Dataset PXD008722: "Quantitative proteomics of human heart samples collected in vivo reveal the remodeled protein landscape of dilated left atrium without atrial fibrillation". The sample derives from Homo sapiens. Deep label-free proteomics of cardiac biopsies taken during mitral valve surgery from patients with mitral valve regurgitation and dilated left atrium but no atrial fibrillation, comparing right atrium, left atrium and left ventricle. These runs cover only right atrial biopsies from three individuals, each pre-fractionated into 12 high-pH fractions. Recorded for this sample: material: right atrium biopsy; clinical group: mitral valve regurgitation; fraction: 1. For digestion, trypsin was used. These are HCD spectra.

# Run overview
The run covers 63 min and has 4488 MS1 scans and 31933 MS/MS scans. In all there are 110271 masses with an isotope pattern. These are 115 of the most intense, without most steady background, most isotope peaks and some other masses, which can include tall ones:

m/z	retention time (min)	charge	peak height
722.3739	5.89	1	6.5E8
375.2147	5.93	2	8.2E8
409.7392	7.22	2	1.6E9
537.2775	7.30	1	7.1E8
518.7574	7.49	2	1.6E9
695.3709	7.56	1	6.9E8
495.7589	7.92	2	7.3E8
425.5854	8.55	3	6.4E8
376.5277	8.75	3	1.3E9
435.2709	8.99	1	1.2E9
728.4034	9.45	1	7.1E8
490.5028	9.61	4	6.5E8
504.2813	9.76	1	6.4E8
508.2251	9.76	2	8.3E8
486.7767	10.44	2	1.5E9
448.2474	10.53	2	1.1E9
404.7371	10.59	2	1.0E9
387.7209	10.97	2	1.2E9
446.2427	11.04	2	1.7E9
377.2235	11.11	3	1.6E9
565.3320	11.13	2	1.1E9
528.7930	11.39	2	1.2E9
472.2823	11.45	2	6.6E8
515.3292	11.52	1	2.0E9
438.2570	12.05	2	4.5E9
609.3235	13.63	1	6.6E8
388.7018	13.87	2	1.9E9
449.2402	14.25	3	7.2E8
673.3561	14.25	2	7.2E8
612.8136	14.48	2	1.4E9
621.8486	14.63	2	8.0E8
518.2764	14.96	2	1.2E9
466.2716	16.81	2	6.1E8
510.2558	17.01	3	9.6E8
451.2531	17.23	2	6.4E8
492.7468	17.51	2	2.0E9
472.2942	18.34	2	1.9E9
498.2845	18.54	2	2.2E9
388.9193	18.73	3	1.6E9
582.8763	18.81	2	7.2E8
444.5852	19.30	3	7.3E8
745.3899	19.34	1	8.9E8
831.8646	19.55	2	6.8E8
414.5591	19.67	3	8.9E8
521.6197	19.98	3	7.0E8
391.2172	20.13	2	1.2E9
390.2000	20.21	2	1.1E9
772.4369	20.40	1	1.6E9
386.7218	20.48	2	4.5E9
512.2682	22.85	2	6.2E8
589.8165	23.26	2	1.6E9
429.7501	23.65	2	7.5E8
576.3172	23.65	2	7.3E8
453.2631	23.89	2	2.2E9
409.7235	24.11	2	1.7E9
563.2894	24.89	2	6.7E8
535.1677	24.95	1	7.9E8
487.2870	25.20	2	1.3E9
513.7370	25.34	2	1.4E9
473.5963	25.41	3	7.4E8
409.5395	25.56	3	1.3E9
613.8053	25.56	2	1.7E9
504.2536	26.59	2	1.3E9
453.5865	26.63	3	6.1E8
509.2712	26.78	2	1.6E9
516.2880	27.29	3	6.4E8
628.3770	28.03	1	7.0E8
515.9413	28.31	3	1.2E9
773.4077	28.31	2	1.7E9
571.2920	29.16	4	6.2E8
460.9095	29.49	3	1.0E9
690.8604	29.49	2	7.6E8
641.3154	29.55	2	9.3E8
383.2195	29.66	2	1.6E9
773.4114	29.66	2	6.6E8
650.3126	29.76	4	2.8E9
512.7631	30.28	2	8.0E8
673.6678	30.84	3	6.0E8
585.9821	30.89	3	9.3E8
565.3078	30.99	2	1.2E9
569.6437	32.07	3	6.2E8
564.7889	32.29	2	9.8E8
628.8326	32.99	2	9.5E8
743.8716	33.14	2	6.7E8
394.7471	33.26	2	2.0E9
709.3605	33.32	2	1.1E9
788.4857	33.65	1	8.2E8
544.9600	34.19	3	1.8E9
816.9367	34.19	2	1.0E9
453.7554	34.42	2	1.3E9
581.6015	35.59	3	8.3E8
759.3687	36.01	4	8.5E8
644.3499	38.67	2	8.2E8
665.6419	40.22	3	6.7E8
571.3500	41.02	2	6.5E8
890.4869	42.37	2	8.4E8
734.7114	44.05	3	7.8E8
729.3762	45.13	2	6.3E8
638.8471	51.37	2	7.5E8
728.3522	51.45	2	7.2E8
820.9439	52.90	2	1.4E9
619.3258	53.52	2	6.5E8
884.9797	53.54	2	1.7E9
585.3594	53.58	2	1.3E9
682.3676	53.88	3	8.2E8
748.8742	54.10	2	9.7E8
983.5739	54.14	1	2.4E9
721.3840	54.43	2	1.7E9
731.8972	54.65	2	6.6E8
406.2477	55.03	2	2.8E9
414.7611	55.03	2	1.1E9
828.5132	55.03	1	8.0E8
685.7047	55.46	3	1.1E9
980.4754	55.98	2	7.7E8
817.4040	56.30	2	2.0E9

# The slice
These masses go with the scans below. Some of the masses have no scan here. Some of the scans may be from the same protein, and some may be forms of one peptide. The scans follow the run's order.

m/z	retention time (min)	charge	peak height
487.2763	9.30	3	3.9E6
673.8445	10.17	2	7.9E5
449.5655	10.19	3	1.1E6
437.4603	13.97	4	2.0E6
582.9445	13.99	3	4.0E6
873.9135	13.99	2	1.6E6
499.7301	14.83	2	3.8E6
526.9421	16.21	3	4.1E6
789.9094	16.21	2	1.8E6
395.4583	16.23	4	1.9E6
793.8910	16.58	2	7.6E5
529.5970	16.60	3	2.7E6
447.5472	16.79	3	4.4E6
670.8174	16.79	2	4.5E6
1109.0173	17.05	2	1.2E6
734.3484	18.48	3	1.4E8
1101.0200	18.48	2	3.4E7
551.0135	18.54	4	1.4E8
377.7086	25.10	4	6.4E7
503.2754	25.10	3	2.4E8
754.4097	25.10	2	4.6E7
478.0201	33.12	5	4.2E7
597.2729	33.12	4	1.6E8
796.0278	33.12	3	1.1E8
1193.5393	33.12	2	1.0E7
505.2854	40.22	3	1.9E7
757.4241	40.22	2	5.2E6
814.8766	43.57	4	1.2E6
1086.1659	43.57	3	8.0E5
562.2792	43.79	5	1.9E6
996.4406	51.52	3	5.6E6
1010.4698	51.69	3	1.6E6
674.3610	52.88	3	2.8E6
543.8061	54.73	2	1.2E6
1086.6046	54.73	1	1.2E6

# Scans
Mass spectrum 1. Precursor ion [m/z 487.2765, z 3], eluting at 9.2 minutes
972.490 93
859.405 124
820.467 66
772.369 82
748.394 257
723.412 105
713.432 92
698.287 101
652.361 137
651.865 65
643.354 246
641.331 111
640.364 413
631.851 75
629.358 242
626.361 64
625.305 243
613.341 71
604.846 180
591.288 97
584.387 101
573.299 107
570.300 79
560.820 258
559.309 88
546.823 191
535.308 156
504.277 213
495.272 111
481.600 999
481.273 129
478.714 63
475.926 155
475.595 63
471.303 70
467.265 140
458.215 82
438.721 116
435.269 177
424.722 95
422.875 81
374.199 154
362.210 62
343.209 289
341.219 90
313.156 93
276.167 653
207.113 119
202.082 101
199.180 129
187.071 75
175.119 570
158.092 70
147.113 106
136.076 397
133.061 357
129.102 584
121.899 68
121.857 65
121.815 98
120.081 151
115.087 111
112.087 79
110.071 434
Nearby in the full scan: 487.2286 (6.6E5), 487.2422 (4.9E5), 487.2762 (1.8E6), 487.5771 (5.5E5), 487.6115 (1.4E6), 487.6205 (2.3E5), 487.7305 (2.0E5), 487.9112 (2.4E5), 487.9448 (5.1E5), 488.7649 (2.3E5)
Peak assignments:
175.119: y1 +R
343.209: y3 +PA
471.303: y4 +K
584.387: y5 +L
713.432: y6 +E
435.269: y7++ +R
535.308: y9++ +AE
591.288: b5
374.199: b6++ +R
438.721: b7++ +E
559.309: b9++ +LK
643.354: b11++ +PA
158.092: y1-NH3
604.846: y10-NH3++
640.364: y11-NH3++
859.405: b7-NH3
972.490: b8-NH3
207.113: a2
481.273: prec-H2O+++
481.600: prec-NH3+++
112.087: immonium R-NH3
136.076: immonium Y
First choice: YARAERELKPAR
Conf.: 99%
From: ATP synthase F(1) complex subunit gamma, mitochondrial (ATP5F1C, P36542)

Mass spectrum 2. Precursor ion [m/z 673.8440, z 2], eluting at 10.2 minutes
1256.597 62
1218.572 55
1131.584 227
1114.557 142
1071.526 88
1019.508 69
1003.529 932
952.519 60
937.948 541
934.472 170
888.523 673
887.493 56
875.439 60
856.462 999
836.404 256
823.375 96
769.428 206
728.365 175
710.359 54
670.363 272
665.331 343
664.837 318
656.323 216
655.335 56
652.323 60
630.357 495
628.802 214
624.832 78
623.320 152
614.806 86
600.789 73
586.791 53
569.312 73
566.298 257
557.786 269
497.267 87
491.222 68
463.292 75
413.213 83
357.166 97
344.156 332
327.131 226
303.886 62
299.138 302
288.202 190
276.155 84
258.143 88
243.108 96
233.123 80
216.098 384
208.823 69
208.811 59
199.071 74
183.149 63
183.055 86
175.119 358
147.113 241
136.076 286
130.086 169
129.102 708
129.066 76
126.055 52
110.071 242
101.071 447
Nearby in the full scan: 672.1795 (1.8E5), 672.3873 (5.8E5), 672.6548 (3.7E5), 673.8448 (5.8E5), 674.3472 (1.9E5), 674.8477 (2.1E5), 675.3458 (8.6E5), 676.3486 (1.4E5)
Peak assignments:
147.113: y1 +K
276.155: y2 +E
413.213: y3 +H
569.312: y4 +R
670.363: y5 +T
769.428: y6 +V
856.462: y7 +S
1003.529: y8 +F
1131.584: y9 +Q
566.298: y9++
623.320: y10++ +N
216.098: b2 +TN
344.156: b3 +Q
491.222: b4 +F
934.472: b8
1071.526: b9 +H
600.789: b10++ +E
129.102: y1-H2O
130.086: y1-NH3
258.143: y2-H2O
1114.557: y9-NH3
557.786: y9-NH3++
614.806: y10-NH3++
199.071: b2-NH3
327.131: b3-NH3
664.837: prec-H2O++
665.331: prec-NH3++
243.108: int(NQ)
101.071: immonium Q
110.071: immonium H
First choice: TNQFSVTRHEK
Conf.: 99%
From: Endoplasmic reticulum-Golgi intermediate compartment protein 3 (ERGIC3, Q9Y282)

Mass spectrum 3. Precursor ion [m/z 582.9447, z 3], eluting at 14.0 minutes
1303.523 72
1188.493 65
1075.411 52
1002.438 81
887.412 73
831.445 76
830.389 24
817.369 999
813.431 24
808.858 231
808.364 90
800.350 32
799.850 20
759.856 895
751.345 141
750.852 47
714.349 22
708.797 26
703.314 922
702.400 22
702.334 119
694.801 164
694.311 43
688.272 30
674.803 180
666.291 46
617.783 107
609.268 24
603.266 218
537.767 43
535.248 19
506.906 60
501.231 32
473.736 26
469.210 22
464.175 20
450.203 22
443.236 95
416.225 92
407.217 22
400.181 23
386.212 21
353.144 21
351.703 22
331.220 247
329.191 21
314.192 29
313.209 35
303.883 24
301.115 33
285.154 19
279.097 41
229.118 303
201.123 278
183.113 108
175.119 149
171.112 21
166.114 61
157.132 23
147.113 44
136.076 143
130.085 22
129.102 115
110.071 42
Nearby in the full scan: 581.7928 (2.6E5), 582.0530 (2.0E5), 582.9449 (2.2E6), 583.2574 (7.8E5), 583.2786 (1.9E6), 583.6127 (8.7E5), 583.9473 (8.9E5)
Peak assignments:
175.119: y1 +R
331.220: y2 +R
166.114: y2++
702.400: y5 +KQD
351.703: y5++
831.445: y6 +E
416.225: y6++
473.736: y7++ +D
537.767: y8++ +Q
617.783: y9++ +C[Carbamidomethyl]
674.803: y10++ +N
703.314: y11++ +G
469.210: y11+++
759.856: y12++ +L
506.906: y12+++
817.369: y13++ +D
229.118: b2 +ID
313.209: y2-H2O
314.192: y2-NH3
813.431: y6-H2O
407.217: y6-H2O++
609.268: y9-NH3++
666.291: y10-NH3++
694.311: y11-H2O++
694.801: y11-NH3++
750.852: y12-H2O++
751.345: y12-NH3++
808.364: y13-H2O++
808.858: y13-NH3++
201.123: a2
171.112: int(LG)
285.154: int(LGN)
400.181: int(DLGN)
501.231: int(QDEK)
First choice: IDLGNC[Carbamidomethyl]QDEKQDRR
Conf.: 99%
From: LIM and calponin homology domains-containing protein 1 (LIMCH1, Q9UPQ0)

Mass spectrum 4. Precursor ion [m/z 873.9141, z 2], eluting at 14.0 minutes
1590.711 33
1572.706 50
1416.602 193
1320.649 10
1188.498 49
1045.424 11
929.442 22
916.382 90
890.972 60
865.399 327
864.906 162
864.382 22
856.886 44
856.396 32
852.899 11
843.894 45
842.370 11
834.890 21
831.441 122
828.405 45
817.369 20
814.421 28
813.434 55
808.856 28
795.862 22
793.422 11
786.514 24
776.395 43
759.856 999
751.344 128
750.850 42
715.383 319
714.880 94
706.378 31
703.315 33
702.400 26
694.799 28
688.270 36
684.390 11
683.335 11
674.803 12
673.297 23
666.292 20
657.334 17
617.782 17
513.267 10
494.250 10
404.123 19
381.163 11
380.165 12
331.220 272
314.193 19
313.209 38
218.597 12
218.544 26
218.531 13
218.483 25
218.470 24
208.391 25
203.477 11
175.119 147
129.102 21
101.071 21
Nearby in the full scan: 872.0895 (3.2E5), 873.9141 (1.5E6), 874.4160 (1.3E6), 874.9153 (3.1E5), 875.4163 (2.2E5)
Same neutral mass as scan 3, in a different charge state and at about the same time. The peaks in common include that scan's y2, y5, y6, y9++, y10++, y11++, y12++ and y13++.
Peak assignments:
175.119: y1 +R
331.220: y2 +R
702.400: y5 +KQD
831.441: y6 +E
617.782: y9++ +C[Carbamidomethyl]QD
674.803: y10++ +N
703.315: y11++ +G
759.856: y12++ +L
817.369: y13++ +D
513.267: b5
673.297: b6 +C[Carbamidomethyl]
916.382: b8 +QD
1045.424: b9 +E
1416.602: b12 +KQD
1572.706: b13 +R
313.209: y2-H2O
314.193: y2-NH3
684.390: y5-H2O
813.434: y6-H2O
814.421: y6-NH3
929.442: y7-NH3
666.292: y10-NH3++
694.799: y11-NH3++
750.850: y12-H2O++
751.344: y12-NH3++
808.856: y13-NH3++
864.906: prec-H2O++
865.399: prec-NH3++
404.123: int(C[Carbamidomethyl]QD)
101.071: immonium Q
First choice: IDLGNC[Carbamidomethyl]QDEKQDRR
Conf.: 99%
From: LIM and calponin homology domains-containing protein 1 (LIMCH1, Q9UPQ0)

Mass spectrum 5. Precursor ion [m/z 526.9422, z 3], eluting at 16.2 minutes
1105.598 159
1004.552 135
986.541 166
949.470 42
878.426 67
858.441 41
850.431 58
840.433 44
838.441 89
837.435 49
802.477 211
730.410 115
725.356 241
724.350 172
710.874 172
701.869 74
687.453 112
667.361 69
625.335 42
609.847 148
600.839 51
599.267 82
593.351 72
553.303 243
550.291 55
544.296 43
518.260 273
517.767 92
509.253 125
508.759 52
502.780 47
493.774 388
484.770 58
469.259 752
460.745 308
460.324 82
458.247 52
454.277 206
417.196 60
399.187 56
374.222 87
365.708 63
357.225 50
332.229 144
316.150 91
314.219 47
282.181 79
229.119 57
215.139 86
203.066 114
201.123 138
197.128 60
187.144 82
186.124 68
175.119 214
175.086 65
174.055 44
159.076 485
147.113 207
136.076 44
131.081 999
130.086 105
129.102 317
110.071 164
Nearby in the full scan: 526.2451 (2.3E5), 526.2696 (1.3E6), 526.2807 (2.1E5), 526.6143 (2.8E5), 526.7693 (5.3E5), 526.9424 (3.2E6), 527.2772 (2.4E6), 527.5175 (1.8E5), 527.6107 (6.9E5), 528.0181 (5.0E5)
Peak assignments:
147.113: y1 +K
332.229: y3 +GK
460.324: y4 +K
687.453: y6 +NL
802.477: y7 +D
1004.552: y8 +W[Oxidation]
502.780: y8++
1105.598: y9 +T
553.303: y9++
609.847: y10++ +L
667.361: y11++ +D
710.874: y12++ +S
159.076: b2 +SA
129.102: y1-H2O
130.086: y1-NH3
314.219: y3-H2O
986.541: y8-H2O
493.774: y8-H2O++
544.296: y9-H2O++
600.839: y10-H2O++
701.869: y12-H2O++
131.081: a2
186.124: int(KG)
187.144: int(LT-CO)
197.128: int(LT-H2O)
201.123: int(DL-CO)
203.066: int(SD)
215.139: int(LT)
229.119: int(DL)
316.150: int(SDL)
417.196: int(SDLT)
First choice: SASDLTW[Oxidation]DNLKGKK
Conf.: 90%
From: Serotransferrin (TF, P02787)

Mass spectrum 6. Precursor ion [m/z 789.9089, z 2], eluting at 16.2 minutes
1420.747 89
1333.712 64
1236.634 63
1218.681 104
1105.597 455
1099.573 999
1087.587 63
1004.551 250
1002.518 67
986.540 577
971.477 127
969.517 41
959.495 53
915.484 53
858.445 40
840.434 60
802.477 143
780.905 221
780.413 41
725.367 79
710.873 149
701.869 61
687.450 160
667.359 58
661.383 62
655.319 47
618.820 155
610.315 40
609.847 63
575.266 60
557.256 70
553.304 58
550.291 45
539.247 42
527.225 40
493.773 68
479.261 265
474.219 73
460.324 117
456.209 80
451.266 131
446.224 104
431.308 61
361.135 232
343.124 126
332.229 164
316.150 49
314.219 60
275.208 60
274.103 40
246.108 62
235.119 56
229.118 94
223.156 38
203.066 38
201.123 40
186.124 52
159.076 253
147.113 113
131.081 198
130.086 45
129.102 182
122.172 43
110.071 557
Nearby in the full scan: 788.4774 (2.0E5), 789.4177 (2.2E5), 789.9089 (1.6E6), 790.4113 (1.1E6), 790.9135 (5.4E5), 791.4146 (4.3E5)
Same neutral mass as scan 5, at another charge and at about the same time. Shared peaks include that scan's y6, y7, y8, y9, y9++, y10++, y11++ and y12++.
Peak assignments:
147.113: y1 +K
275.208: y2 +K
332.229: y3 +G
460.324: y4 +K
687.450: y6 +NL
802.477: y7 +D
1004.551: y8 +W[Oxidation]
1105.597: y9 +T
553.304: y9++
1218.681: y10 +L
609.847: y10++
1333.712: y11 +D
667.359: y11++
1420.747: y12 +S
710.873: y12++
159.076: b2 +SA
246.108: b3 +S
361.135: b4 +D
474.219: b5 +L
575.266: b6 +T
129.102: y1-H2O
130.086: y1-NH3
314.219: y3-H2O
986.540: y8-H2O
493.773: y8-H2O++
1087.587: y9-H2O
701.869: y12-H2O++
343.124: b4-H2O
456.209: b5-H2O
557.256: b6-H2O
131.081: a2
446.224: a5
780.905: prec-H2O++
186.124: int(KG)
201.123: int(DL-CO)
203.066: int(SD)
229.118: int(DL)
274.103: int(ASD)
316.150: int(SDL)
First choice: SASDLTW[Oxidation]DNLKGKK
Conf.: 90%
From: Serotransferrin (TF, P02787)

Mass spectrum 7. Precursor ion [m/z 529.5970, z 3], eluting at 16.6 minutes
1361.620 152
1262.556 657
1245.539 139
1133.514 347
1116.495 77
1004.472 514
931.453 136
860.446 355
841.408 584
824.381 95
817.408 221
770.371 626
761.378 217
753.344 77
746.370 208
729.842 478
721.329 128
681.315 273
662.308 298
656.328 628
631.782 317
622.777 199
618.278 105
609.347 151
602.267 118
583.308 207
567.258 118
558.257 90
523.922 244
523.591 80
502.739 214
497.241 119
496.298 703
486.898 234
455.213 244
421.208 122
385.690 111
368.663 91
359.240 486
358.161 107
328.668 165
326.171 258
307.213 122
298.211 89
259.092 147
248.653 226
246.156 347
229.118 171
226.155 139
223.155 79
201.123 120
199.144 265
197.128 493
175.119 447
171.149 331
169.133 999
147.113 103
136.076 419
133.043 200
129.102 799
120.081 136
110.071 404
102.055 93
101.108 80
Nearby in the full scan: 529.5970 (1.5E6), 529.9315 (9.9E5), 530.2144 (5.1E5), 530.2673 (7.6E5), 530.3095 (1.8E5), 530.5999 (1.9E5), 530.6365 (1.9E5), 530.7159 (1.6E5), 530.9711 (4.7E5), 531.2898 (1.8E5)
Peak assignments:
175.119: y1 +R
246.156: y2 +A
359.240: y3 +L
496.298: y4 +H
248.653: y4++
656.328: y5 +C[Carbamidomethyl]
328.668: y5++
770.371: y6 +N
385.690: y6++
841.408: y7 +A
421.208: y7++
1004.472: y8 +Y
502.739: y8++
1133.514: y9 +E
567.258: y9++
1262.556: y10 +E
631.782: y10++
1361.620: y11 +V
681.315: y11++
729.842: y12++ +P
486.898: y12+++
226.155: b2 +KP
583.308: b5 +VEE
746.370: b6 +Y
817.408: b7 +A
931.453: b8 +N
753.344: y6-NH3
824.381: y7-NH3
1116.495: y9-NH3
558.257: y9-H2O++
1245.539: y10-NH3
622.777: y10-H2O++
721.329: y12-NH3++
307.213: b3-H2O
662.308: b11-H2O++
101.108: a1
523.591: prec-H2O+++
523.922: prec-NH3+++
169.133: int(PV-CO)
197.128: int(PV)
201.123: int(VE-CO)
229.118: int(VE)
259.092: int(EE)
326.171: int(PVE)
358.161: int(VEE)
455.213: int(PVEE)
618.278: int(PVEEY)
102.055: immonium E
110.071: immonium H
133.043: immonium C(cam)
136.076: immonium Y
First choice: KPVEEYANC[Carbamidomethyl]HLAR
Conf.: 99%
From: Serotransferrin (TF, P02787)

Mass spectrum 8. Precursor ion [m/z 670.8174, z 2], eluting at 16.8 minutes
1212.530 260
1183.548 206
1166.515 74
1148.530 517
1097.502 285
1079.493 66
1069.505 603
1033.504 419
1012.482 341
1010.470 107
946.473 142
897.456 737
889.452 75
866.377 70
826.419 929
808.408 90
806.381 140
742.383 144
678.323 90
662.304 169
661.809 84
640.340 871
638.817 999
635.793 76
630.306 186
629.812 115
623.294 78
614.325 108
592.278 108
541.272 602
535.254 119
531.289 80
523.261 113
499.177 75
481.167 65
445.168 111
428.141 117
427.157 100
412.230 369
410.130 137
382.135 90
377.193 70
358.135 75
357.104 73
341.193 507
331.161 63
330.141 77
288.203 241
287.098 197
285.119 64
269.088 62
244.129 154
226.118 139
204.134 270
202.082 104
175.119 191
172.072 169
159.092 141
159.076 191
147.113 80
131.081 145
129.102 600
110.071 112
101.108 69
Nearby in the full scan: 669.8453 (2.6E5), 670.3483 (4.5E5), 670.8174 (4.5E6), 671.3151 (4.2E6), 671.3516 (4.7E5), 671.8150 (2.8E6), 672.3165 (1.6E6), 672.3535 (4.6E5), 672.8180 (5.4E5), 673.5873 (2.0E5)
Peak assignments:
175.119: y1 +R
288.203: y2 +L
531.289: y4 +NQ[Deamidated]
678.323: y5 +M[Oxidation]
806.381: y6 +Q
1010.470: y8 +GF
1097.502: y9 +S
1212.530: y10 +D
244.129: b2 +KD
331.161: b3 +S
535.254: b5 +GF
1166.515: b10
614.325: y5-CH4SO
742.383: y6-CH4SO
889.452: y7-CH4SO
946.473: y8-CH4SO
1033.504: y9-CH4SO
1079.493: y9-H2O
1148.530: y10-CH4SO
226.118: b2-H2O
101.108: a1
638.817: prec-CH4SO++
661.809: prec-H2O++
662.304: prec-NH3++
First choice: KDSGFQM[Oxidation]NQ[Deamidated]LR
Conf.: 65%
Also possible: KDSGFQM[Oxidation]N[Deamidated]QLR [35%]
The site of the modification is ambiguous.
From: Serotransferrin (TF, P02787)

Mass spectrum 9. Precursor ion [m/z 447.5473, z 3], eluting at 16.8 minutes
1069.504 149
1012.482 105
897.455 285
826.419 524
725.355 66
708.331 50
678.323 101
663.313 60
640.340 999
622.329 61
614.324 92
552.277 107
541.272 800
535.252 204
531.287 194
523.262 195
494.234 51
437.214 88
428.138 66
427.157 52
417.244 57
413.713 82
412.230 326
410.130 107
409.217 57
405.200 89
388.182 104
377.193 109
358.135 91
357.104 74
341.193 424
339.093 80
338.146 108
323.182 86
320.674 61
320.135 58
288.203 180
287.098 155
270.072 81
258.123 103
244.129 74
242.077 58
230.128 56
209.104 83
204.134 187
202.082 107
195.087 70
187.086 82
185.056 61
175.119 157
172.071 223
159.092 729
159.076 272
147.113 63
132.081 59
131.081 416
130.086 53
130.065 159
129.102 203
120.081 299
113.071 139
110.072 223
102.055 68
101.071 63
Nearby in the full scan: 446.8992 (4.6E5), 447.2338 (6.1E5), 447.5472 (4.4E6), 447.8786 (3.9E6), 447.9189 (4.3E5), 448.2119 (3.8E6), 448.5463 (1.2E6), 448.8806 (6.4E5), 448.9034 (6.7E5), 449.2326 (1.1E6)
Peak assignments:
175.119: y1 +R
288.203: y2 +L
417.244: y3 +Q[Deamidated]
531.287: y4 +N
678.323: y5 +M[Oxidation]
244.129: b2 +KD
388.182: b4 +SG
535.252: b5 +F
663.313: b6 +Q
614.324: y5-CH4SO
101.071: immonium Q
120.081: immonium F
First choice: KDSGFQM[Oxidation]NQ[Deamidated]LR
Conf.: 85%
Also possible: KDSGFQM[Oxidation]N[Deamidated]QLR [5%]
The site of the modification is ambiguous.
From: Serotransferrin (TF, P02787)

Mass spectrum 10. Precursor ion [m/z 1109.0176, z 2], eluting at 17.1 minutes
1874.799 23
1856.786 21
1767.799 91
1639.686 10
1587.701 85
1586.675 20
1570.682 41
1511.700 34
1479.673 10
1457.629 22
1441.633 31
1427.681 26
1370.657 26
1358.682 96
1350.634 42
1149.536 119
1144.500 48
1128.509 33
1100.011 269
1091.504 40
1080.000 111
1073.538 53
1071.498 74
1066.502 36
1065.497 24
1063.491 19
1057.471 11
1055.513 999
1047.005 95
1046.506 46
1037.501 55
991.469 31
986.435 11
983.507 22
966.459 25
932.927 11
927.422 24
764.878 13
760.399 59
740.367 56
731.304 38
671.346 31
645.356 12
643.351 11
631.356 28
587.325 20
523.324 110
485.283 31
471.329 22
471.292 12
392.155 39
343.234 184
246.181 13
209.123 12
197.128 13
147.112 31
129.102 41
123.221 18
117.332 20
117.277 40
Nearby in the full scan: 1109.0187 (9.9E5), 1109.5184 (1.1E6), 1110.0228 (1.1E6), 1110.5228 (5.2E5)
Peak assignments:
147.112: y1 +K
246.181: y2 +V
343.234: y3 +P
471.329: y4 +K
631.356: y5 +C[Carbamidomethyl]
760.399: y6 +E
671.346: b6
1057.471: b9 +C[Carbamidomethyl]PE
1128.509: b10 +A
1457.629: b13 +P[Oxidation]TD
1586.675: b14 +E
1874.799: b16 +C[Carbamidomethyl]K
986.435: b17++ +P
129.102: y1-H2O
1856.786: b16-H2O
643.351: a6
1100.011: prec-H2O++
First choice: NLREGTC[Carbamidomethyl]PEAP[Oxidation]TDEC[Carbamidomethyl]KPVK
Conf.: 40%
Also possible: NLREGTC[Carbamidomethyl]P[Oxidation]EAPTDEC[Carbamidomethyl]KPVK [20%]
The site of the modification is ambiguous.
From: Serotransferrin (TF, P02787), if the peptide is right

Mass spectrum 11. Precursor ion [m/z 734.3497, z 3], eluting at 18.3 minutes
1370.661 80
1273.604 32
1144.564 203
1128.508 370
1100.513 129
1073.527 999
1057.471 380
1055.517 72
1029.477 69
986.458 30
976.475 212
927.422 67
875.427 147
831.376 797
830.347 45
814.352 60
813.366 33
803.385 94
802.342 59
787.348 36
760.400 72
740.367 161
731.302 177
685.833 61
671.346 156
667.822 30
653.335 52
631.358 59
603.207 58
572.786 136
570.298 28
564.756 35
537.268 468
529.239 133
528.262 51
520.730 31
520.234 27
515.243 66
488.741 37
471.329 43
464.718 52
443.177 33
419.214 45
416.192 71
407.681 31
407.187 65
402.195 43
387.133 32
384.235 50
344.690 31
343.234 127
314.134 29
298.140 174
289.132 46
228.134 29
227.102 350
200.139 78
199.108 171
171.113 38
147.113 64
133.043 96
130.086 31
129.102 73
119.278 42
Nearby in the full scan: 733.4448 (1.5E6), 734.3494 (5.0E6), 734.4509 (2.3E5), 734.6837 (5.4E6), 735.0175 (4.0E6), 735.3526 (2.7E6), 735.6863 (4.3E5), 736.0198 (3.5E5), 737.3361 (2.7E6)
Peak assignments:
147.113: y1 +K
343.234: y3 +PV
471.329: y4 +K
631.358: y5 +C[Carbamidomethyl]
760.400: y6 +E
875.427: y7 +D
976.475: y8 +T
488.741: y8++
1073.527: y9 +P
537.268: y9++
1144.564: y10 +A
572.786: y10++
1273.604: y11 +E
1370.661: y12 +P
685.833: y12++
228.134: b2 +NL
384.235: b3 +R
570.298: b5 +EG
671.346: b6 +T
831.376: b7 +C[Carbamidomethyl]
416.192: b7++
464.718: b8++ +P
1057.471: b9 +E
529.239: b9++
1128.508: b10 +A
564.756: b10++
129.102: y1-H2O
130.086: y1-NH3
1055.517: y9-H2O
528.262: y9-H2O++
653.335: b6-H2O
813.366: b7-H2O
814.352: b7-NH3
407.187: b7-H2O++
407.681: b7-NH3++
520.234: b9-H2O++
520.730: b9-NH3++
200.139: a2
803.385: a7
1029.477: a9
1100.513: a10
171.113: int(PT-CO)
199.108: int(PT)
227.102: int(PE)
289.132: int(C[Carbamidomethyl]K)
298.140: int(PEA)
314.134: int(PTD)
387.133: int(C[Carbamidomethyl]PE)
443.177: int(PTDE)
603.207: int(PTDEC[Carbamidomethyl])
731.302: int(PTDEC[Carbamidomethyl]K)
133.043: immonium C(cam)
First choice: NLREGTC[Carbamidomethyl]PEAPTDEC[Carbamidomethyl]KPVK
Conf.: 99%
From: Serotransferrin (TF, P02787)

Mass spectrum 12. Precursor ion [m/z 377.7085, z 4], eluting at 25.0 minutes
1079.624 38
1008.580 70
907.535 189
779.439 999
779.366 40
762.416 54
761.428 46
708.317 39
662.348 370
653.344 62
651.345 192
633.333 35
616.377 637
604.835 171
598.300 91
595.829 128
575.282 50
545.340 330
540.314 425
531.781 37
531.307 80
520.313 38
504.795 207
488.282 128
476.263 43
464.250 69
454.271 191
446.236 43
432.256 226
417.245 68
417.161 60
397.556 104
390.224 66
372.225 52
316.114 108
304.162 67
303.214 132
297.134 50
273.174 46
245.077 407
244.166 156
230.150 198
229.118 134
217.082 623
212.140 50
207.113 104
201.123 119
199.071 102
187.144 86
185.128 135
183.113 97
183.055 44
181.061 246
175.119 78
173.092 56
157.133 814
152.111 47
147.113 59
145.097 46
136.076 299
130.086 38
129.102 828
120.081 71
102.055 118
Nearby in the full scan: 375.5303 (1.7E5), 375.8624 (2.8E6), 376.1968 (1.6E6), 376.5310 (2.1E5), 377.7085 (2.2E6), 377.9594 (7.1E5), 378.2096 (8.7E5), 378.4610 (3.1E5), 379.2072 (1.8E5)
Peak assignments:
147.113: y1 +K
303.214: y2 +R
152.111: y2++
432.256: y3 +E
545.340: y4 +L
273.174: y4++
616.377: y5 +A
779.439: y6 +Y
390.224: y6++
907.535: y7 +K
454.271: y7++
1008.580: y8 +T
504.795: y8++
1079.624: y9 +A
540.314: y9++
604.835: y10++ +E
662.348: y11++ +D
185.128: b2 +AL
129.102: y1-H2O
130.086: y1-NH3
761.428: y6-H2O
762.416: y6-NH3
531.307: y9-H2O++
595.829: y10-H2O++
653.344: y11-H2O++
157.133: a2
145.097: int(AT-CO)
173.092: int(AT)
201.123: int(LD-CO)
212.140: int(TK-H2O)
217.082: int(DE-CO)
229.118: int(LD)
230.150: int(TK)
245.077: int(DE)
316.114: int(DEA)
417.161: int(DEAT)
464.250: int(ATKY)
102.055: immonium E
136.076: immonium Y
First choice: ALDEATKYALERK
Conf.: 99%
From: Medium-chain specific acyl-CoA dehydrogenase, mitochondrial (ACADM, P11310)

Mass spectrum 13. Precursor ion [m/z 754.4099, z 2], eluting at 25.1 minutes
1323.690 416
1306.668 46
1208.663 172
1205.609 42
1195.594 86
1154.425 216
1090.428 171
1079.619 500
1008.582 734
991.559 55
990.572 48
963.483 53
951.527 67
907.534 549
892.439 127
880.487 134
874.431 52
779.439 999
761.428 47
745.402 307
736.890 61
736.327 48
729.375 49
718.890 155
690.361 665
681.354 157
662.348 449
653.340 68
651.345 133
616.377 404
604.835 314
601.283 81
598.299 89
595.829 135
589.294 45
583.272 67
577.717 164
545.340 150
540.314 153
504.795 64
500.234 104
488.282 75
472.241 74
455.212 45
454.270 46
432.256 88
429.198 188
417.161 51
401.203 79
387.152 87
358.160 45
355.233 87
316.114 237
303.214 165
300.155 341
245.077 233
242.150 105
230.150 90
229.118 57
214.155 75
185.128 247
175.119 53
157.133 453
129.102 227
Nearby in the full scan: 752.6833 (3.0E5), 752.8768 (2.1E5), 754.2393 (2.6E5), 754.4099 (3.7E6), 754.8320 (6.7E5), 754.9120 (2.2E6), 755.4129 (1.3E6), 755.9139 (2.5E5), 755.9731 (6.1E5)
The same neutral mass as scan 12, at another charge and at about the same time. Shared peaks include that scan's y7, y7++, y8, y8++, y9, y9++, y10++ and y11++.
Peak assignments:
303.214: y2 +RK
432.256: y3 +E
545.340: y4 +L
616.377: y5 +A
779.439: y6 +Y
907.534: y7 +K
454.270: y7++
1008.582: y8 +T
504.795: y8++
1079.619: y9 +A
540.314: y9++
1208.663: y10 +E
604.835: y10++
1323.690: y11 +D
662.348: y11++
718.890: y12++ +L
185.128: b2 +AL
300.155: b3 +D
429.198: b4 +E
500.234: b5 +A
601.283: b6 +T
729.375: b7 +K
892.439: b8 +Y
963.483: b9 +A
1205.609: b11 +LE
681.354: b12++ +R
129.102: y1-H2O
761.428: y6-H2O
990.572: y8-H2O
991.559: y8-NH3
595.829: y10-H2O++
1306.668: y11-NH3
653.340: y11-H2O++
583.272: b6-H2O
874.431: b8-H2O
157.133: a2
401.203: a4
472.241: a5
745.402: prec-H2O++
229.118: int(LD)
230.150: int(TK)
245.077: int(DE)
316.114: int(DEA)
358.160: int(LDE)
417.161: int(DEAT)
First choice: ALDEATKYALERK
Conf.: 99%
From: Medium-chain specific acyl-CoA dehydrogenase, mitochondrial (ACADM, P11310)

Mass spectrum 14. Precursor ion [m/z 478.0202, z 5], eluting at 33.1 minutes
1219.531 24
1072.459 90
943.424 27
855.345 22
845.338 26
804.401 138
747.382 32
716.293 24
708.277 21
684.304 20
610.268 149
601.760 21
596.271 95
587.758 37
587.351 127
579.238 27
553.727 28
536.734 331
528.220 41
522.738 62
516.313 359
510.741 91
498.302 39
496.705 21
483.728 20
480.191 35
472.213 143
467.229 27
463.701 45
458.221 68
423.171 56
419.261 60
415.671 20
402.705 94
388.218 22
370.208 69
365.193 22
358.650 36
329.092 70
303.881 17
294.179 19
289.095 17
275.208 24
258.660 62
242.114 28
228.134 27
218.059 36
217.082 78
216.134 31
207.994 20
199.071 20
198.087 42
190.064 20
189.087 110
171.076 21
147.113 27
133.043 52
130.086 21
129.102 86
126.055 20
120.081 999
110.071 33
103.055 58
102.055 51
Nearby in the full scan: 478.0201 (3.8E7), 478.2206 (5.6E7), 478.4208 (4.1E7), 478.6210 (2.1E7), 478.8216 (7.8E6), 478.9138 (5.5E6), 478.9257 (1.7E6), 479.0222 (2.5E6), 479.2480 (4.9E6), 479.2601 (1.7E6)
Peak assignments:
147.113: y1 +K
275.208: y2 +K
419.261: y4 +GS
516.313: y5 +P
258.660: y5++
587.351: y6 +A
294.179: y6++
747.382: y7 +C[Carbamidomethyl]
804.401: y8 +G
402.705: y8++
467.229: y9++ +E
510.741: y10++ +S
228.134: b2 +IN
365.193: b3 +H
943.424: b7
472.213: b7++
1072.459: b8 +E
536.734: b8++
1219.531: b9 +F
610.268: b9++
129.102: y1-H2O
130.086: y1-NH3
498.302: y5-H2O
458.221: y9-H2O++
463.701: b7-NH3++
601.760: b9-NH3++
189.087: int(SE-CO)
190.064: int(GC[Carbamidomethyl]-CO)
199.071: int(SE-H2O)
216.134: int(SK)
217.082: int(SE)
218.059: int(GC[Carbamidomethyl])
242.114: int(PGS)
289.095: int(GC[Carbamidomethyl]A)
370.208: int(PGSK)
579.238: int(C[Carbamidomethyl]RFD)
102.055: immonium E
110.071: immonium H
120.081: immonium F
133.043: immonium C(cam)
First choice: INHC[Carbamidomethyl]RFDEFFSEGC[Carbamidomethyl]APGSKK
Conf.: 99%
From: Serotransferrin (TF, P02787)

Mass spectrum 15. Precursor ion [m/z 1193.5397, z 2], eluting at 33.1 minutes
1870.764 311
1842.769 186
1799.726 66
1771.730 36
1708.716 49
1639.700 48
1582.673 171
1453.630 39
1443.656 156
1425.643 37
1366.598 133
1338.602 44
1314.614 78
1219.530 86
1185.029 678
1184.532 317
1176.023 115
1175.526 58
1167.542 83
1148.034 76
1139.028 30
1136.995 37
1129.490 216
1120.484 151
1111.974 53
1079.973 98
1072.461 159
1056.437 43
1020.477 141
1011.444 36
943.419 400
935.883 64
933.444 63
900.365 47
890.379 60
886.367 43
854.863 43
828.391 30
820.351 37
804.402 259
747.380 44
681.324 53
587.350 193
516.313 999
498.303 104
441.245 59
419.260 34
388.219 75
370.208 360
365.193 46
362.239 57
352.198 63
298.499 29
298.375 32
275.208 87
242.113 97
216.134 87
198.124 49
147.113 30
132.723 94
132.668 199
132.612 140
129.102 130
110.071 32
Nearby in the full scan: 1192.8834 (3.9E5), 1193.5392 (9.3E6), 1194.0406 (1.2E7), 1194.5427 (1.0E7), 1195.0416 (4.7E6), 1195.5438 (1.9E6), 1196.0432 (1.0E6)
Same neutral mass as scan 14, at another charge and at about the same time. Shared peaks include scan 14's b9, y1, y2, y4, y5, y6, y7 and y8.
Peak assignments:
147.113: y1 +K
275.208: y2 +K
362.239: y3 +S
419.260: y4 +G
516.313: y5 +P
587.350: y6 +A
747.380: y7 +C[Carbamidomethyl]
804.402: y8 +G
933.444: y9 +E
1020.477: y10 +S
1167.542: y11 +F
1314.614: y12 +F
1443.656: y13 +E
1011.444: y17++
1079.973: y18++ +H
1136.995: y19++ +N
365.193: b3 +INH
681.324: b5 +C[Carbamidomethyl]R
828.391: b6 +F
943.419: b7 +D
1072.461: b8 +E
1219.530: b9 +F
1366.598: b10 +F
1453.630: b11 +S
1582.673: b12 +E
1639.700: b13 +G
820.351: b13++
1799.726: b14 +C[Carbamidomethyl]
900.365: b14++
1870.764: b15 +A
935.883: b15++
1056.437: b18++ +PGS
1120.484: b19++ +K
129.102: y1-H2O
498.303: y5-H2O
1425.643: y13-H2O
1111.974: b19-NH3++
1338.602: a10
1771.730: a14
1842.769: a15
1184.532: prec-H2O++
1185.029: prec-NH3++
198.124: int(SK-H2O)
216.134: int(SK)
242.113: int(PGS)
370.208: int(PGSK)
110.071: immonium H
First choice: INHC[Carbamidomethyl]RFDEFFSEGC[Carbamidomethyl]APGSKK
Conf.: 99%
From: Serotransferrin (TF, P02787)

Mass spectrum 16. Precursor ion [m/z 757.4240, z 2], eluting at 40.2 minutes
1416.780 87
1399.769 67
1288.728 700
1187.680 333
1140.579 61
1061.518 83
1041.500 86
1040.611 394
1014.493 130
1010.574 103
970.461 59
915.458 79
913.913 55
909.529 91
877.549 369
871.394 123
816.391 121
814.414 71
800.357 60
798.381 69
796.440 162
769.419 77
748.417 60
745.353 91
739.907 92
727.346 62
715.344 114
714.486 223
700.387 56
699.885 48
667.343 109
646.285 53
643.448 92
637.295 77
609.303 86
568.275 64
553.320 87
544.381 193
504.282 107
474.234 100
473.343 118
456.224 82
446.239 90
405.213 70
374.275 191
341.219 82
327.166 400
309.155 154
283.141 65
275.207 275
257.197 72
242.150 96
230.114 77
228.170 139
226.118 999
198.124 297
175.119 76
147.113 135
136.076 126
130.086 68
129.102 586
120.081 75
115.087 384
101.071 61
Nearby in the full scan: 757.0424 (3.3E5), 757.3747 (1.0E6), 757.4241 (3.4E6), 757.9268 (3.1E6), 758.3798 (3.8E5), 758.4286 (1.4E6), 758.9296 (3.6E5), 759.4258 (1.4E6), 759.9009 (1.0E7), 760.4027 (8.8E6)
Peak assignments:
147.113: y1 +K
275.207: y2 +K
374.275: y3 +V
473.343: y4 +V
544.381: y5 +A
643.448: y6 +V
714.486: y7 +A
877.549: y8 +Y
1040.611: y9 +Y
1187.680: y10 +F
1288.728: y11 +T
1416.780: y12 +Q
226.118: b2 +PQ
327.166: b3 +T
474.234: b4 +F
637.295: b5 +Y
800.357: b6 +Y
871.394: b7 +A
970.461: b8 +V
1041.500: b9 +A
1140.579: b10 +V
129.102: y1-H2O
130.086: y1-NH3
257.197: y2-H2O
1399.769: y12-NH3
699.885: y12-H2O++
700.387: y12-NH3++
309.155: b3-H2O
456.224: b4-H2O
198.124: a2
446.239: a4
609.303: a5
748.417: prec-H2O++
228.170: int(VK)
230.114: int(QT)
242.150: int(AVA)
341.219: int(AVAV)
405.213: int(YAVA)
101.071: immonium Q
120.081: immonium F
136.076: immonium Y
First choice: PQTFYYAVAVVKK
Conf.: 99%
From: Serotransferrin (TF, P02787)

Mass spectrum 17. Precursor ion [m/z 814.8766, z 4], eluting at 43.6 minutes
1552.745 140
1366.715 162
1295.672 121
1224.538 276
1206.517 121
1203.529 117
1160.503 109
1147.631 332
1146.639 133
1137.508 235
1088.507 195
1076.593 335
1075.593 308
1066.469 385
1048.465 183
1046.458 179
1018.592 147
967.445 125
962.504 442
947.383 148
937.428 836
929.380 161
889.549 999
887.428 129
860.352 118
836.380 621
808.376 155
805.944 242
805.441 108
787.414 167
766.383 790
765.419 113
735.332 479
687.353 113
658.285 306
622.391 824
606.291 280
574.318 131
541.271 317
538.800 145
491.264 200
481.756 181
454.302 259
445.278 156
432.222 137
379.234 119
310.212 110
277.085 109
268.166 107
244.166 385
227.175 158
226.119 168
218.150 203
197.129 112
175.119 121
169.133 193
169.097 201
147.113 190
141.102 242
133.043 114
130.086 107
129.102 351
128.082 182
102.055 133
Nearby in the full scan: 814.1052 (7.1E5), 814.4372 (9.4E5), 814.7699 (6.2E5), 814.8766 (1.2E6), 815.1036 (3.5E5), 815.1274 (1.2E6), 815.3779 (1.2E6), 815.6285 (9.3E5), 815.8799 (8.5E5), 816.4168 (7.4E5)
Peak assignments:
147.113: y1 +K
218.150: y2 +A
491.264: y4 +C[Carbamidomethyl]I
606.291: y5 +D
735.332: y6 +E
836.380: y7 +T
937.428: y8 +T
1066.469: y9 +E
1137.508: y10 +A
1224.538: y11 +S
860.352: b6
947.383: b7 +S
1046.458: b8 +V
1160.503: b9 +N
887.428: b15++
967.445: b16++ +C[Carbamidomethyl]
129.102: y1-H2O
130.086: y1-NH3
1048.465: y9-H2O
929.380: b7-H2O
102.055: immonium E
133.043: immonium C(cam)
First choice: [Formyl]-LKC[Carbamidomethyl]DEWSVNSVGKIEC[Carbamidomethyl]VSAETTEDC[Carbamidomethyl]IAK
Conf.: 80%
From: Serotransferrin (TF, P02787), if the peptide is right

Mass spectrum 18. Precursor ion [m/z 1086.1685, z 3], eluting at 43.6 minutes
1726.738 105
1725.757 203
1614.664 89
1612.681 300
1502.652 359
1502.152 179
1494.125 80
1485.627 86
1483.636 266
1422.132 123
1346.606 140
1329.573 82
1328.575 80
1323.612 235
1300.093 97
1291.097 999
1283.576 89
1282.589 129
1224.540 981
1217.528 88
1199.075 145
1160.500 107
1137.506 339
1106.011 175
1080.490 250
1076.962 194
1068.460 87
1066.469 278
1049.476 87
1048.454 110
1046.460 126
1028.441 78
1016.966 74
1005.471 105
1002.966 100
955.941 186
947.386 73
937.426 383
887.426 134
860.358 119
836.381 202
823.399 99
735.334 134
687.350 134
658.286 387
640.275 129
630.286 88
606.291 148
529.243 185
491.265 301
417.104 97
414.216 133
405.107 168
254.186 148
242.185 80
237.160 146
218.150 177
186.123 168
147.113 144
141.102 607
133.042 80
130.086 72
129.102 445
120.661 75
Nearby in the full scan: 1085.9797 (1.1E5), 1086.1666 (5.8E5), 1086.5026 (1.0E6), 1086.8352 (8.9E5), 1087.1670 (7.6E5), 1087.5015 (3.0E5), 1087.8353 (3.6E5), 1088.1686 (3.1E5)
Peak assignments:
147.113: y1 +K
218.150: y2 +A
491.265: y4 +C[Carbamidomethyl]I
606.291: y5 +D
735.334: y6 +E
836.381: y7 +T
937.426: y8 +T
1066.469: y9 +E
1137.506: y10 +A
1224.540: y11 +S
1323.612: y12 +V
1483.636: y13 +C[Carbamidomethyl]
1612.681: y14 +E
1725.757: y15 +I
955.941: y17++ +GK
1005.471: y18++ +V
1106.011: y20++ +NS
1199.075: y22++ +SV
860.358: b6
947.386: b7 +S
1046.460: b8 +V
1160.500: b9 +N
1346.606: b11 +SV
887.426: b15++
1016.966: b17++ +C[Carbamidomethyl]V
129.102: y1-H2O
130.086: y1-NH3
1048.454: y9-H2O
1283.576: y23-NH3++
1485.627: y26-NH3++
1028.441: b8-H2O
1329.573: b11-NH3
242.185: a2
1080.490: prec-NH3+++
186.123: int(GK)
405.107: int(C[Carbamidomethyl]DE)
133.042: immonium C(cam)
First choice: [Formyl]-LKC[Carbamidomethyl]DEWSVNSVGKIEC[Carbamidomethyl]VSAETTEDC[Carbamidomethyl]IAK
Conf.: 35%
From: Serotransferrin (TF, P02787), if the peptide is right

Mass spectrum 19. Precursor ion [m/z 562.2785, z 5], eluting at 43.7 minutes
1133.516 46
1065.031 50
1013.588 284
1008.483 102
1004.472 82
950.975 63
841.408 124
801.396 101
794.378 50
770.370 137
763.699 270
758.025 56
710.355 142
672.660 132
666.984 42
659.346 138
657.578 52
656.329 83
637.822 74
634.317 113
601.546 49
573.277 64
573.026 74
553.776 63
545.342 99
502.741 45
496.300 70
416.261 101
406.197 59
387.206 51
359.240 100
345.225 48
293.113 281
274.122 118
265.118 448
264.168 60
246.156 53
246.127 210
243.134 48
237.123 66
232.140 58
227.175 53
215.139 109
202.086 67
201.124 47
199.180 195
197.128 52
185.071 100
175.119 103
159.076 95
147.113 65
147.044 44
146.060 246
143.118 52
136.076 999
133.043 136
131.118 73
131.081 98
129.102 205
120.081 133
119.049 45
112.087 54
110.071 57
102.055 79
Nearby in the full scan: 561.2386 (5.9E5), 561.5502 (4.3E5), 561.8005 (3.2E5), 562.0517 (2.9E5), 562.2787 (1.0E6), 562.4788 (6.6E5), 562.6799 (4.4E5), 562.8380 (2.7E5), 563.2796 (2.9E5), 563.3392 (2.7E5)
Against scan 7, the neutral mass is about 1220.59 Da heavier. Recurring here: that scan's y3, y4, y5, y6, y7, y8, y8++ and y9.
Peak assignments:
175.119: y1 +R
246.156: y2 +A
359.240: y3 +L
496.300: y4 +H
656.329: y5 +C[Carbamidomethyl]
770.370: y6 +N
841.408: y7 +A
1004.472: y8 +Y
502.741: y8++
1133.516: y9 +E
950.975: y16++
634.317: y16+++
1008.483: y17++ +D
672.660: y17+++
1065.031: y18++ +L
710.355: y18+++
763.699: y19+++ +C[Carbamidomethyl]
801.396: y20+++ +L
293.113: b2 +YE
406.197: b3 +L
265.118: a2
131.081: int(GT-CO)
159.076: int(GT)
197.128: int(PV)
199.180: int(LL-CO)
215.139: int(EL-CO)
227.175: int(LL)
243.134: int(EL)
246.127: int(LC[Carbamidomethyl]-CO)
274.122: int(LC[Carbamidomethyl])
387.206: int(LLC[Carbamidomethyl])
102.055: immonium E
110.071: immonium H
112.087: immonium R-NH3
133.043: immonium C(cam)
136.076: immonium Y
First choice: YELLC[Carbamidomethyl]LDGTRKPVEEYANC[Carbamidomethyl]HLAR
Conf.: 99%
From: Serotransferrin (TF, P02787)

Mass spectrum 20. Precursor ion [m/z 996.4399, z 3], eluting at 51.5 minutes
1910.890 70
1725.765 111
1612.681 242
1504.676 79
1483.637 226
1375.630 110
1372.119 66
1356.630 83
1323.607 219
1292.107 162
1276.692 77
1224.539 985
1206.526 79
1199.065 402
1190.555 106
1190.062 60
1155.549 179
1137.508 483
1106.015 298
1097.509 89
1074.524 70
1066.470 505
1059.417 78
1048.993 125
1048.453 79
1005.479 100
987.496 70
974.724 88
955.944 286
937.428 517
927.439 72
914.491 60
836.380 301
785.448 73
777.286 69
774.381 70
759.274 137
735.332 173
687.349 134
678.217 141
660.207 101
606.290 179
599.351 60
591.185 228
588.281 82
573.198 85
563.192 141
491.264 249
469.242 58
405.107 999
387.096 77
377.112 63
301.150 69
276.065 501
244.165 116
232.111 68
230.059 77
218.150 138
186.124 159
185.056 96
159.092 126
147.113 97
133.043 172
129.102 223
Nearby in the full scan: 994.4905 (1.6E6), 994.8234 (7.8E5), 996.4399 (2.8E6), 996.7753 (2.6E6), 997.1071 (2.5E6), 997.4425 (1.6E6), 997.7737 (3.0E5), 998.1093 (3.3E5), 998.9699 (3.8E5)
Peak assignments:
147.113: y1 +K
218.150: y2 +A
491.264: y4 +C[Carbamidomethyl]I
606.290: y5 +D
735.332: y6 +E
836.380: y7 +T
937.428: y8 +T
1066.470: y9 +E
1137.508: y10 +A
1224.539: y11 +S
1323.607: y12 +V
1483.637: y13 +C[Carbamidomethyl]
1612.681: y14 +E
1725.765: y15 +I
927.439: y16++ +K
1910.890: y17 +G
955.944: y17++
1005.479: y18++ +V
1048.993: y19++ +S
1106.015: y20++ +N
1155.549: y21++ +V
1199.065: y22++ +S
1292.107: y23++ +W
1356.630: y24++ +E
276.065: b2 +C[Carbamidomethyl]D
405.107: b3 +E
591.185: b4 +W
678.217: b5 +S
777.286: b6 +V
1375.630: b12
1504.676: b13 +E
129.102: y1-H2O
588.281: y5-H2O
1048.453: y9-H2O
1206.526: y11-H2O
1097.509: y20-NH3++
1190.062: y22-H2O++
1190.555: y22-NH3++
387.096: b3-H2O
660.207: b5-H2O
759.274: b6-H2O
1059.417: b9-H2O
133.043: a1
377.112: a3
563.192: a4
186.124: int(GK)
301.150: int(SVN)
159.092: immonium W
First choice: C[Carbamidomethyl]DEWSVNSVGKIEC[Carbamidomethyl]VSAETTEDC[Carbamidomethyl]IAK
Conf.: 99%
From: Serotransferrin (TF, P02787)

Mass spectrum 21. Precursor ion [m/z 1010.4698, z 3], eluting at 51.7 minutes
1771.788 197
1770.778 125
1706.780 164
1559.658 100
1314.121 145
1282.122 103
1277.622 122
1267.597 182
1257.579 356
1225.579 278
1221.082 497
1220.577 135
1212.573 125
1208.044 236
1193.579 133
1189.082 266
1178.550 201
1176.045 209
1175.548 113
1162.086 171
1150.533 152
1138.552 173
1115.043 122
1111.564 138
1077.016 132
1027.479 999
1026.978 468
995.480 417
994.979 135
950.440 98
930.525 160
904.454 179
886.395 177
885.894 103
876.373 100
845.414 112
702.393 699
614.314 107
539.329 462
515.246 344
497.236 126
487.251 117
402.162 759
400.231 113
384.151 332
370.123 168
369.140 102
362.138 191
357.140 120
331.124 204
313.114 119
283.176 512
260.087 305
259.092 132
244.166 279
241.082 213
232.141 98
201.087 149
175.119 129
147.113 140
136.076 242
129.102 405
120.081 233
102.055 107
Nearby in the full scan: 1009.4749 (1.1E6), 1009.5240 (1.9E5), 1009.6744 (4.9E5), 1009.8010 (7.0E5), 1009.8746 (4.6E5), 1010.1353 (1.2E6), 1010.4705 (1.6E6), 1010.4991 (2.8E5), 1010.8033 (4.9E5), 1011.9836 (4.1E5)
Peak assignments: -
First choice: unknown

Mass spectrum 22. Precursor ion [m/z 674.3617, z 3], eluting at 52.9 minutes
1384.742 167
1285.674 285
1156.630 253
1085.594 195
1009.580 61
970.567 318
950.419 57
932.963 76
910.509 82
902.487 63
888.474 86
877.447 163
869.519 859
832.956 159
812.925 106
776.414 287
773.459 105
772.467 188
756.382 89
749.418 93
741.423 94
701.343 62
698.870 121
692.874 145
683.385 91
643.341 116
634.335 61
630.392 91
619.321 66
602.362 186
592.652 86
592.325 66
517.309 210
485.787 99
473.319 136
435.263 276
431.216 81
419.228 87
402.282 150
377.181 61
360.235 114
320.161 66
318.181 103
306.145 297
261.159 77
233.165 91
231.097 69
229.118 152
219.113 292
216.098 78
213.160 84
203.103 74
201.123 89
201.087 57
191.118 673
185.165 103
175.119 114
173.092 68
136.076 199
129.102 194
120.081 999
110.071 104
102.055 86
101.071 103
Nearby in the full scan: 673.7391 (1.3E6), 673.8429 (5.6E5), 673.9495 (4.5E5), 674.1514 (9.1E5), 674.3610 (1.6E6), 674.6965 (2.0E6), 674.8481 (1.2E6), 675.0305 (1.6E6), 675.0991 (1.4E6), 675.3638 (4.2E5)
Peak assignments:
360.235: y3 +GRK
473.319: y4 +I
602.362: y5 +Q[Deamidated]
772.467: y7 +GI
869.519: y8 +P
435.263: y8++
970.567: y9 +T
485.787: y9++
1085.594: y10 +D
1156.630: y11 +A
1285.674: y12 +E
643.341: y12++
1384.742: y13 +V
692.874: y13++
749.418: y14++ +I
219.113: b2 +AF
320.161: b3 +T
377.181: b4 +G
129.102: y1-H2O
634.335: y12-H2O++
619.321: b6-H2O
191.118: a2
173.092: int(EA-CO)
185.165: int(IV-CO)
201.087: int(EA)
201.123: int(VE-CO)
213.160: int(IV)
229.118: int(VE)
233.165: int(FI-CO)
261.159: int(FI)
306.145: int(FTG)
318.181: int(GFI)
419.228: int(TGFI)
102.055: immonium E
120.081: immonium F
First choice: AFTGFIVEADTPGIQ[Deamidated]IGRK
Conf.: 99%
From: Medium-chain specific acyl-CoA dehydrogenase, mitochondrial (ACADM, P11310)

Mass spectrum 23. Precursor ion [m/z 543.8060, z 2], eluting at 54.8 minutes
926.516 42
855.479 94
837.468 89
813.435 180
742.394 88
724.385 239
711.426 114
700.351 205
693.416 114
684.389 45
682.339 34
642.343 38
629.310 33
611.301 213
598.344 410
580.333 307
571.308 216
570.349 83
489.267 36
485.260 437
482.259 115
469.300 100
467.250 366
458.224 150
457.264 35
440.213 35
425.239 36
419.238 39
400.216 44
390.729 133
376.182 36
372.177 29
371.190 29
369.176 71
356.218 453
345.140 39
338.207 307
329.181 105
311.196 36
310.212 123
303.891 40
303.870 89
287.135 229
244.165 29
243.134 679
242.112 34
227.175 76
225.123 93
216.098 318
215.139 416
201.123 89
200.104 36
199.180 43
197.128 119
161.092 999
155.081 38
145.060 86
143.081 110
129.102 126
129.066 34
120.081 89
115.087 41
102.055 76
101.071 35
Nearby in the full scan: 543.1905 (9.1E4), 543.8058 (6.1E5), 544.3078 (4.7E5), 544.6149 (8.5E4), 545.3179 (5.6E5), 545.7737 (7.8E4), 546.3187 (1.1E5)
Peak assignments:
161.092: y2 +AA
376.182: y5 +SGA
489.267: y6 +I
243.134: b2 +EL
356.218: b3 +I
485.260: b4 +E
598.344: b5 +I
711.426: b6 +I
855.479: b8 +SG
926.516: b9 +A
143.081: y2-H2O
225.123: b2-H2O
338.207: b3-H2O
467.250: b4-H2O
580.333: b5-H2O
693.416: b6-H2O
837.468: b8-H2O
102.055: a1
215.139: a2
457.264: a4
570.349: a5
101.071: int(GA-CO)
129.066: int(GA)
145.060: int(SG)
199.180: int(LI-CO)
200.104: int(GAA)
201.123: int(IS)
216.098: int(SGA)
227.175: int(LI)
287.135: int(SGAA)
329.181: int(ISGA)
469.300: int(LIEI)
First choice: ELIEIISGAAA
Conf.: 99%
From: ATP synthase F(1) complex subunit gamma, mitochondrial (ATP5F1C, P36542)

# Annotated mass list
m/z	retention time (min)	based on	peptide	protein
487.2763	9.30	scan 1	YARAERELKPAR	ATP5F1C
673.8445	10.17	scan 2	TNQFSVTRHEK	ERGIC3
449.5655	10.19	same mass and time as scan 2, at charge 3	TNQFSVTRHEK	ERGIC3
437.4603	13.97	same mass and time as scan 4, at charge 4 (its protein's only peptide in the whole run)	IDLGNC[Carbamidomethyl]QDEKQDRR	LIMCH1 (rests on one peptide)
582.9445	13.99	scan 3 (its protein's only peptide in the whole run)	IDLGNC[Carbamidomethyl]QDEKQDRR	LIMCH1 (rests on one peptide)
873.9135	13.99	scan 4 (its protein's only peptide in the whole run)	IDLGNC[Carbamidomethyl]QDEKQDRR	LIMCH1 (rests on one peptide)
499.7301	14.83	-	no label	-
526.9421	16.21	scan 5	SASDLTW[Oxidation]DNLKGKK	TF
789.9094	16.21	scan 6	SASDLTW[Oxidation]DNLKGKK	TF
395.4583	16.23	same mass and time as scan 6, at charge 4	SASDLTW[Oxidation]DNLKGKK	TF
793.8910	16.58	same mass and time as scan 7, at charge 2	KPVEEYANC[Carbamidomethyl]HLAR	TF
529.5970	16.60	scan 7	KPVEEYANC[Carbamidomethyl]HLAR	TF
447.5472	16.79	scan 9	KDSGFQM[Oxidation]NQ[Deamidated]LR (site uncertain)	TF
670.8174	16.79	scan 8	KDSGFQM[Oxidation]NQ[Deamidated]LR (site uncertain)	TF
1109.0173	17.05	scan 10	NLREGTC[Carbamidomethyl]PEAP[Oxidation]TDEC[Carbamidomethyl]KPVK (only a guess)	TF, if the peptide is right
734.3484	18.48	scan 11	NLREGTC[Carbamidomethyl]PEAPTDEC[Carbamidomethyl]KPVK	TF
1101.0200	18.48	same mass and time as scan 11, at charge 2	NLREGTC[Carbamidomethyl]PEAPTDEC[Carbamidomethyl]KPVK	TF
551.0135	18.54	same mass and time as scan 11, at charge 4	NLREGTC[Carbamidomethyl]PEAPTDEC[Carbamidomethyl]KPVK	TF
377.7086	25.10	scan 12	ALDEATKYALERK	ACADM
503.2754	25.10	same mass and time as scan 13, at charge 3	ALDEATKYALERK	ACADM
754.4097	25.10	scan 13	ALDEATKYALERK	ACADM
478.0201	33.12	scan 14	INHC[Carbamidomethyl]RFDEFFSEGC[Carbamidomethyl]APGSKK	TF
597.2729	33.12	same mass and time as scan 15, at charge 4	INHC[Carbamidomethyl]RFDEFFSEGC[Carbamidomethyl]APGSKK	TF
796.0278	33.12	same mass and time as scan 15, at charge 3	INHC[Carbamidomethyl]RFDEFFSEGC[Carbamidomethyl]APGSKK	TF
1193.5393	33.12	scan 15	INHC[Carbamidomethyl]RFDEFFSEGC[Carbamidomethyl]APGSKK	TF
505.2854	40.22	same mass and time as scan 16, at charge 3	PQTFYYAVAVVKK	TF
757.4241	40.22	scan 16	PQTFYYAVAVVKK	TF
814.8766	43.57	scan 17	[Formyl]-LKC[Carbamidomethyl]DEWSVNSVGKIEC[Carbamidomethyl]VSAETTEDC[Carbamidomethyl]IAK (uncertain)	TF, if the peptide is right
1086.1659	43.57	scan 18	[Formyl]-LKC[Carbamidomethyl]DEWSVNSVGKIEC[Carbamidomethyl]VSAETTEDC[Carbamidomethyl]IAK (only a guess)	TF, if the peptide is right
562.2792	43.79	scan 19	YELLC[Carbamidomethyl]LDGTRKPVEEYANC[Carbamidomethyl]HLAR	TF
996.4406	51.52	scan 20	C[Carbamidomethyl]DEWSVNSVGKIEC[Carbamidomethyl]VSAETTEDC[Carbamidomethyl]IAK	TF
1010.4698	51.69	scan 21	no label	-
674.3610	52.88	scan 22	AFTGFIVEADTPGIQ[Deamidated]IGRK	ACADM
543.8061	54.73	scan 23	ELIEIISGAAA	ATP5F1C
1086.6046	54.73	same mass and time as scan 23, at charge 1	ELIEIISGAAA	ATP5F1C

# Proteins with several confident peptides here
- Scans 1 and 23: 2 peptides of ATP synthase F(1) complex subunit gamma, mitochondrial (ATP5F1C, P36542). These scans cover residues 56-67 and 286-296 of its 298 residues.
- Scans 5, 6, 7, 8, 9, 11, 14, 15, 16, 19 and 20: 8 peptides of Serotransferrin (TF, P02787). These scans cover residues 110-132, 344-362, 374-399, 454-467, 490-509 and 578-600 of its 698 residues. Scans 10, 17 and 18 may belong here too.
- Scans 12, 13 and 22: 2 peptides of Medium-chain specific acyl-CoA dehydrogenase, mitochondrial (ACADM, P11310). These scans cover residues 218-236 and 295-307 of its 421 residues.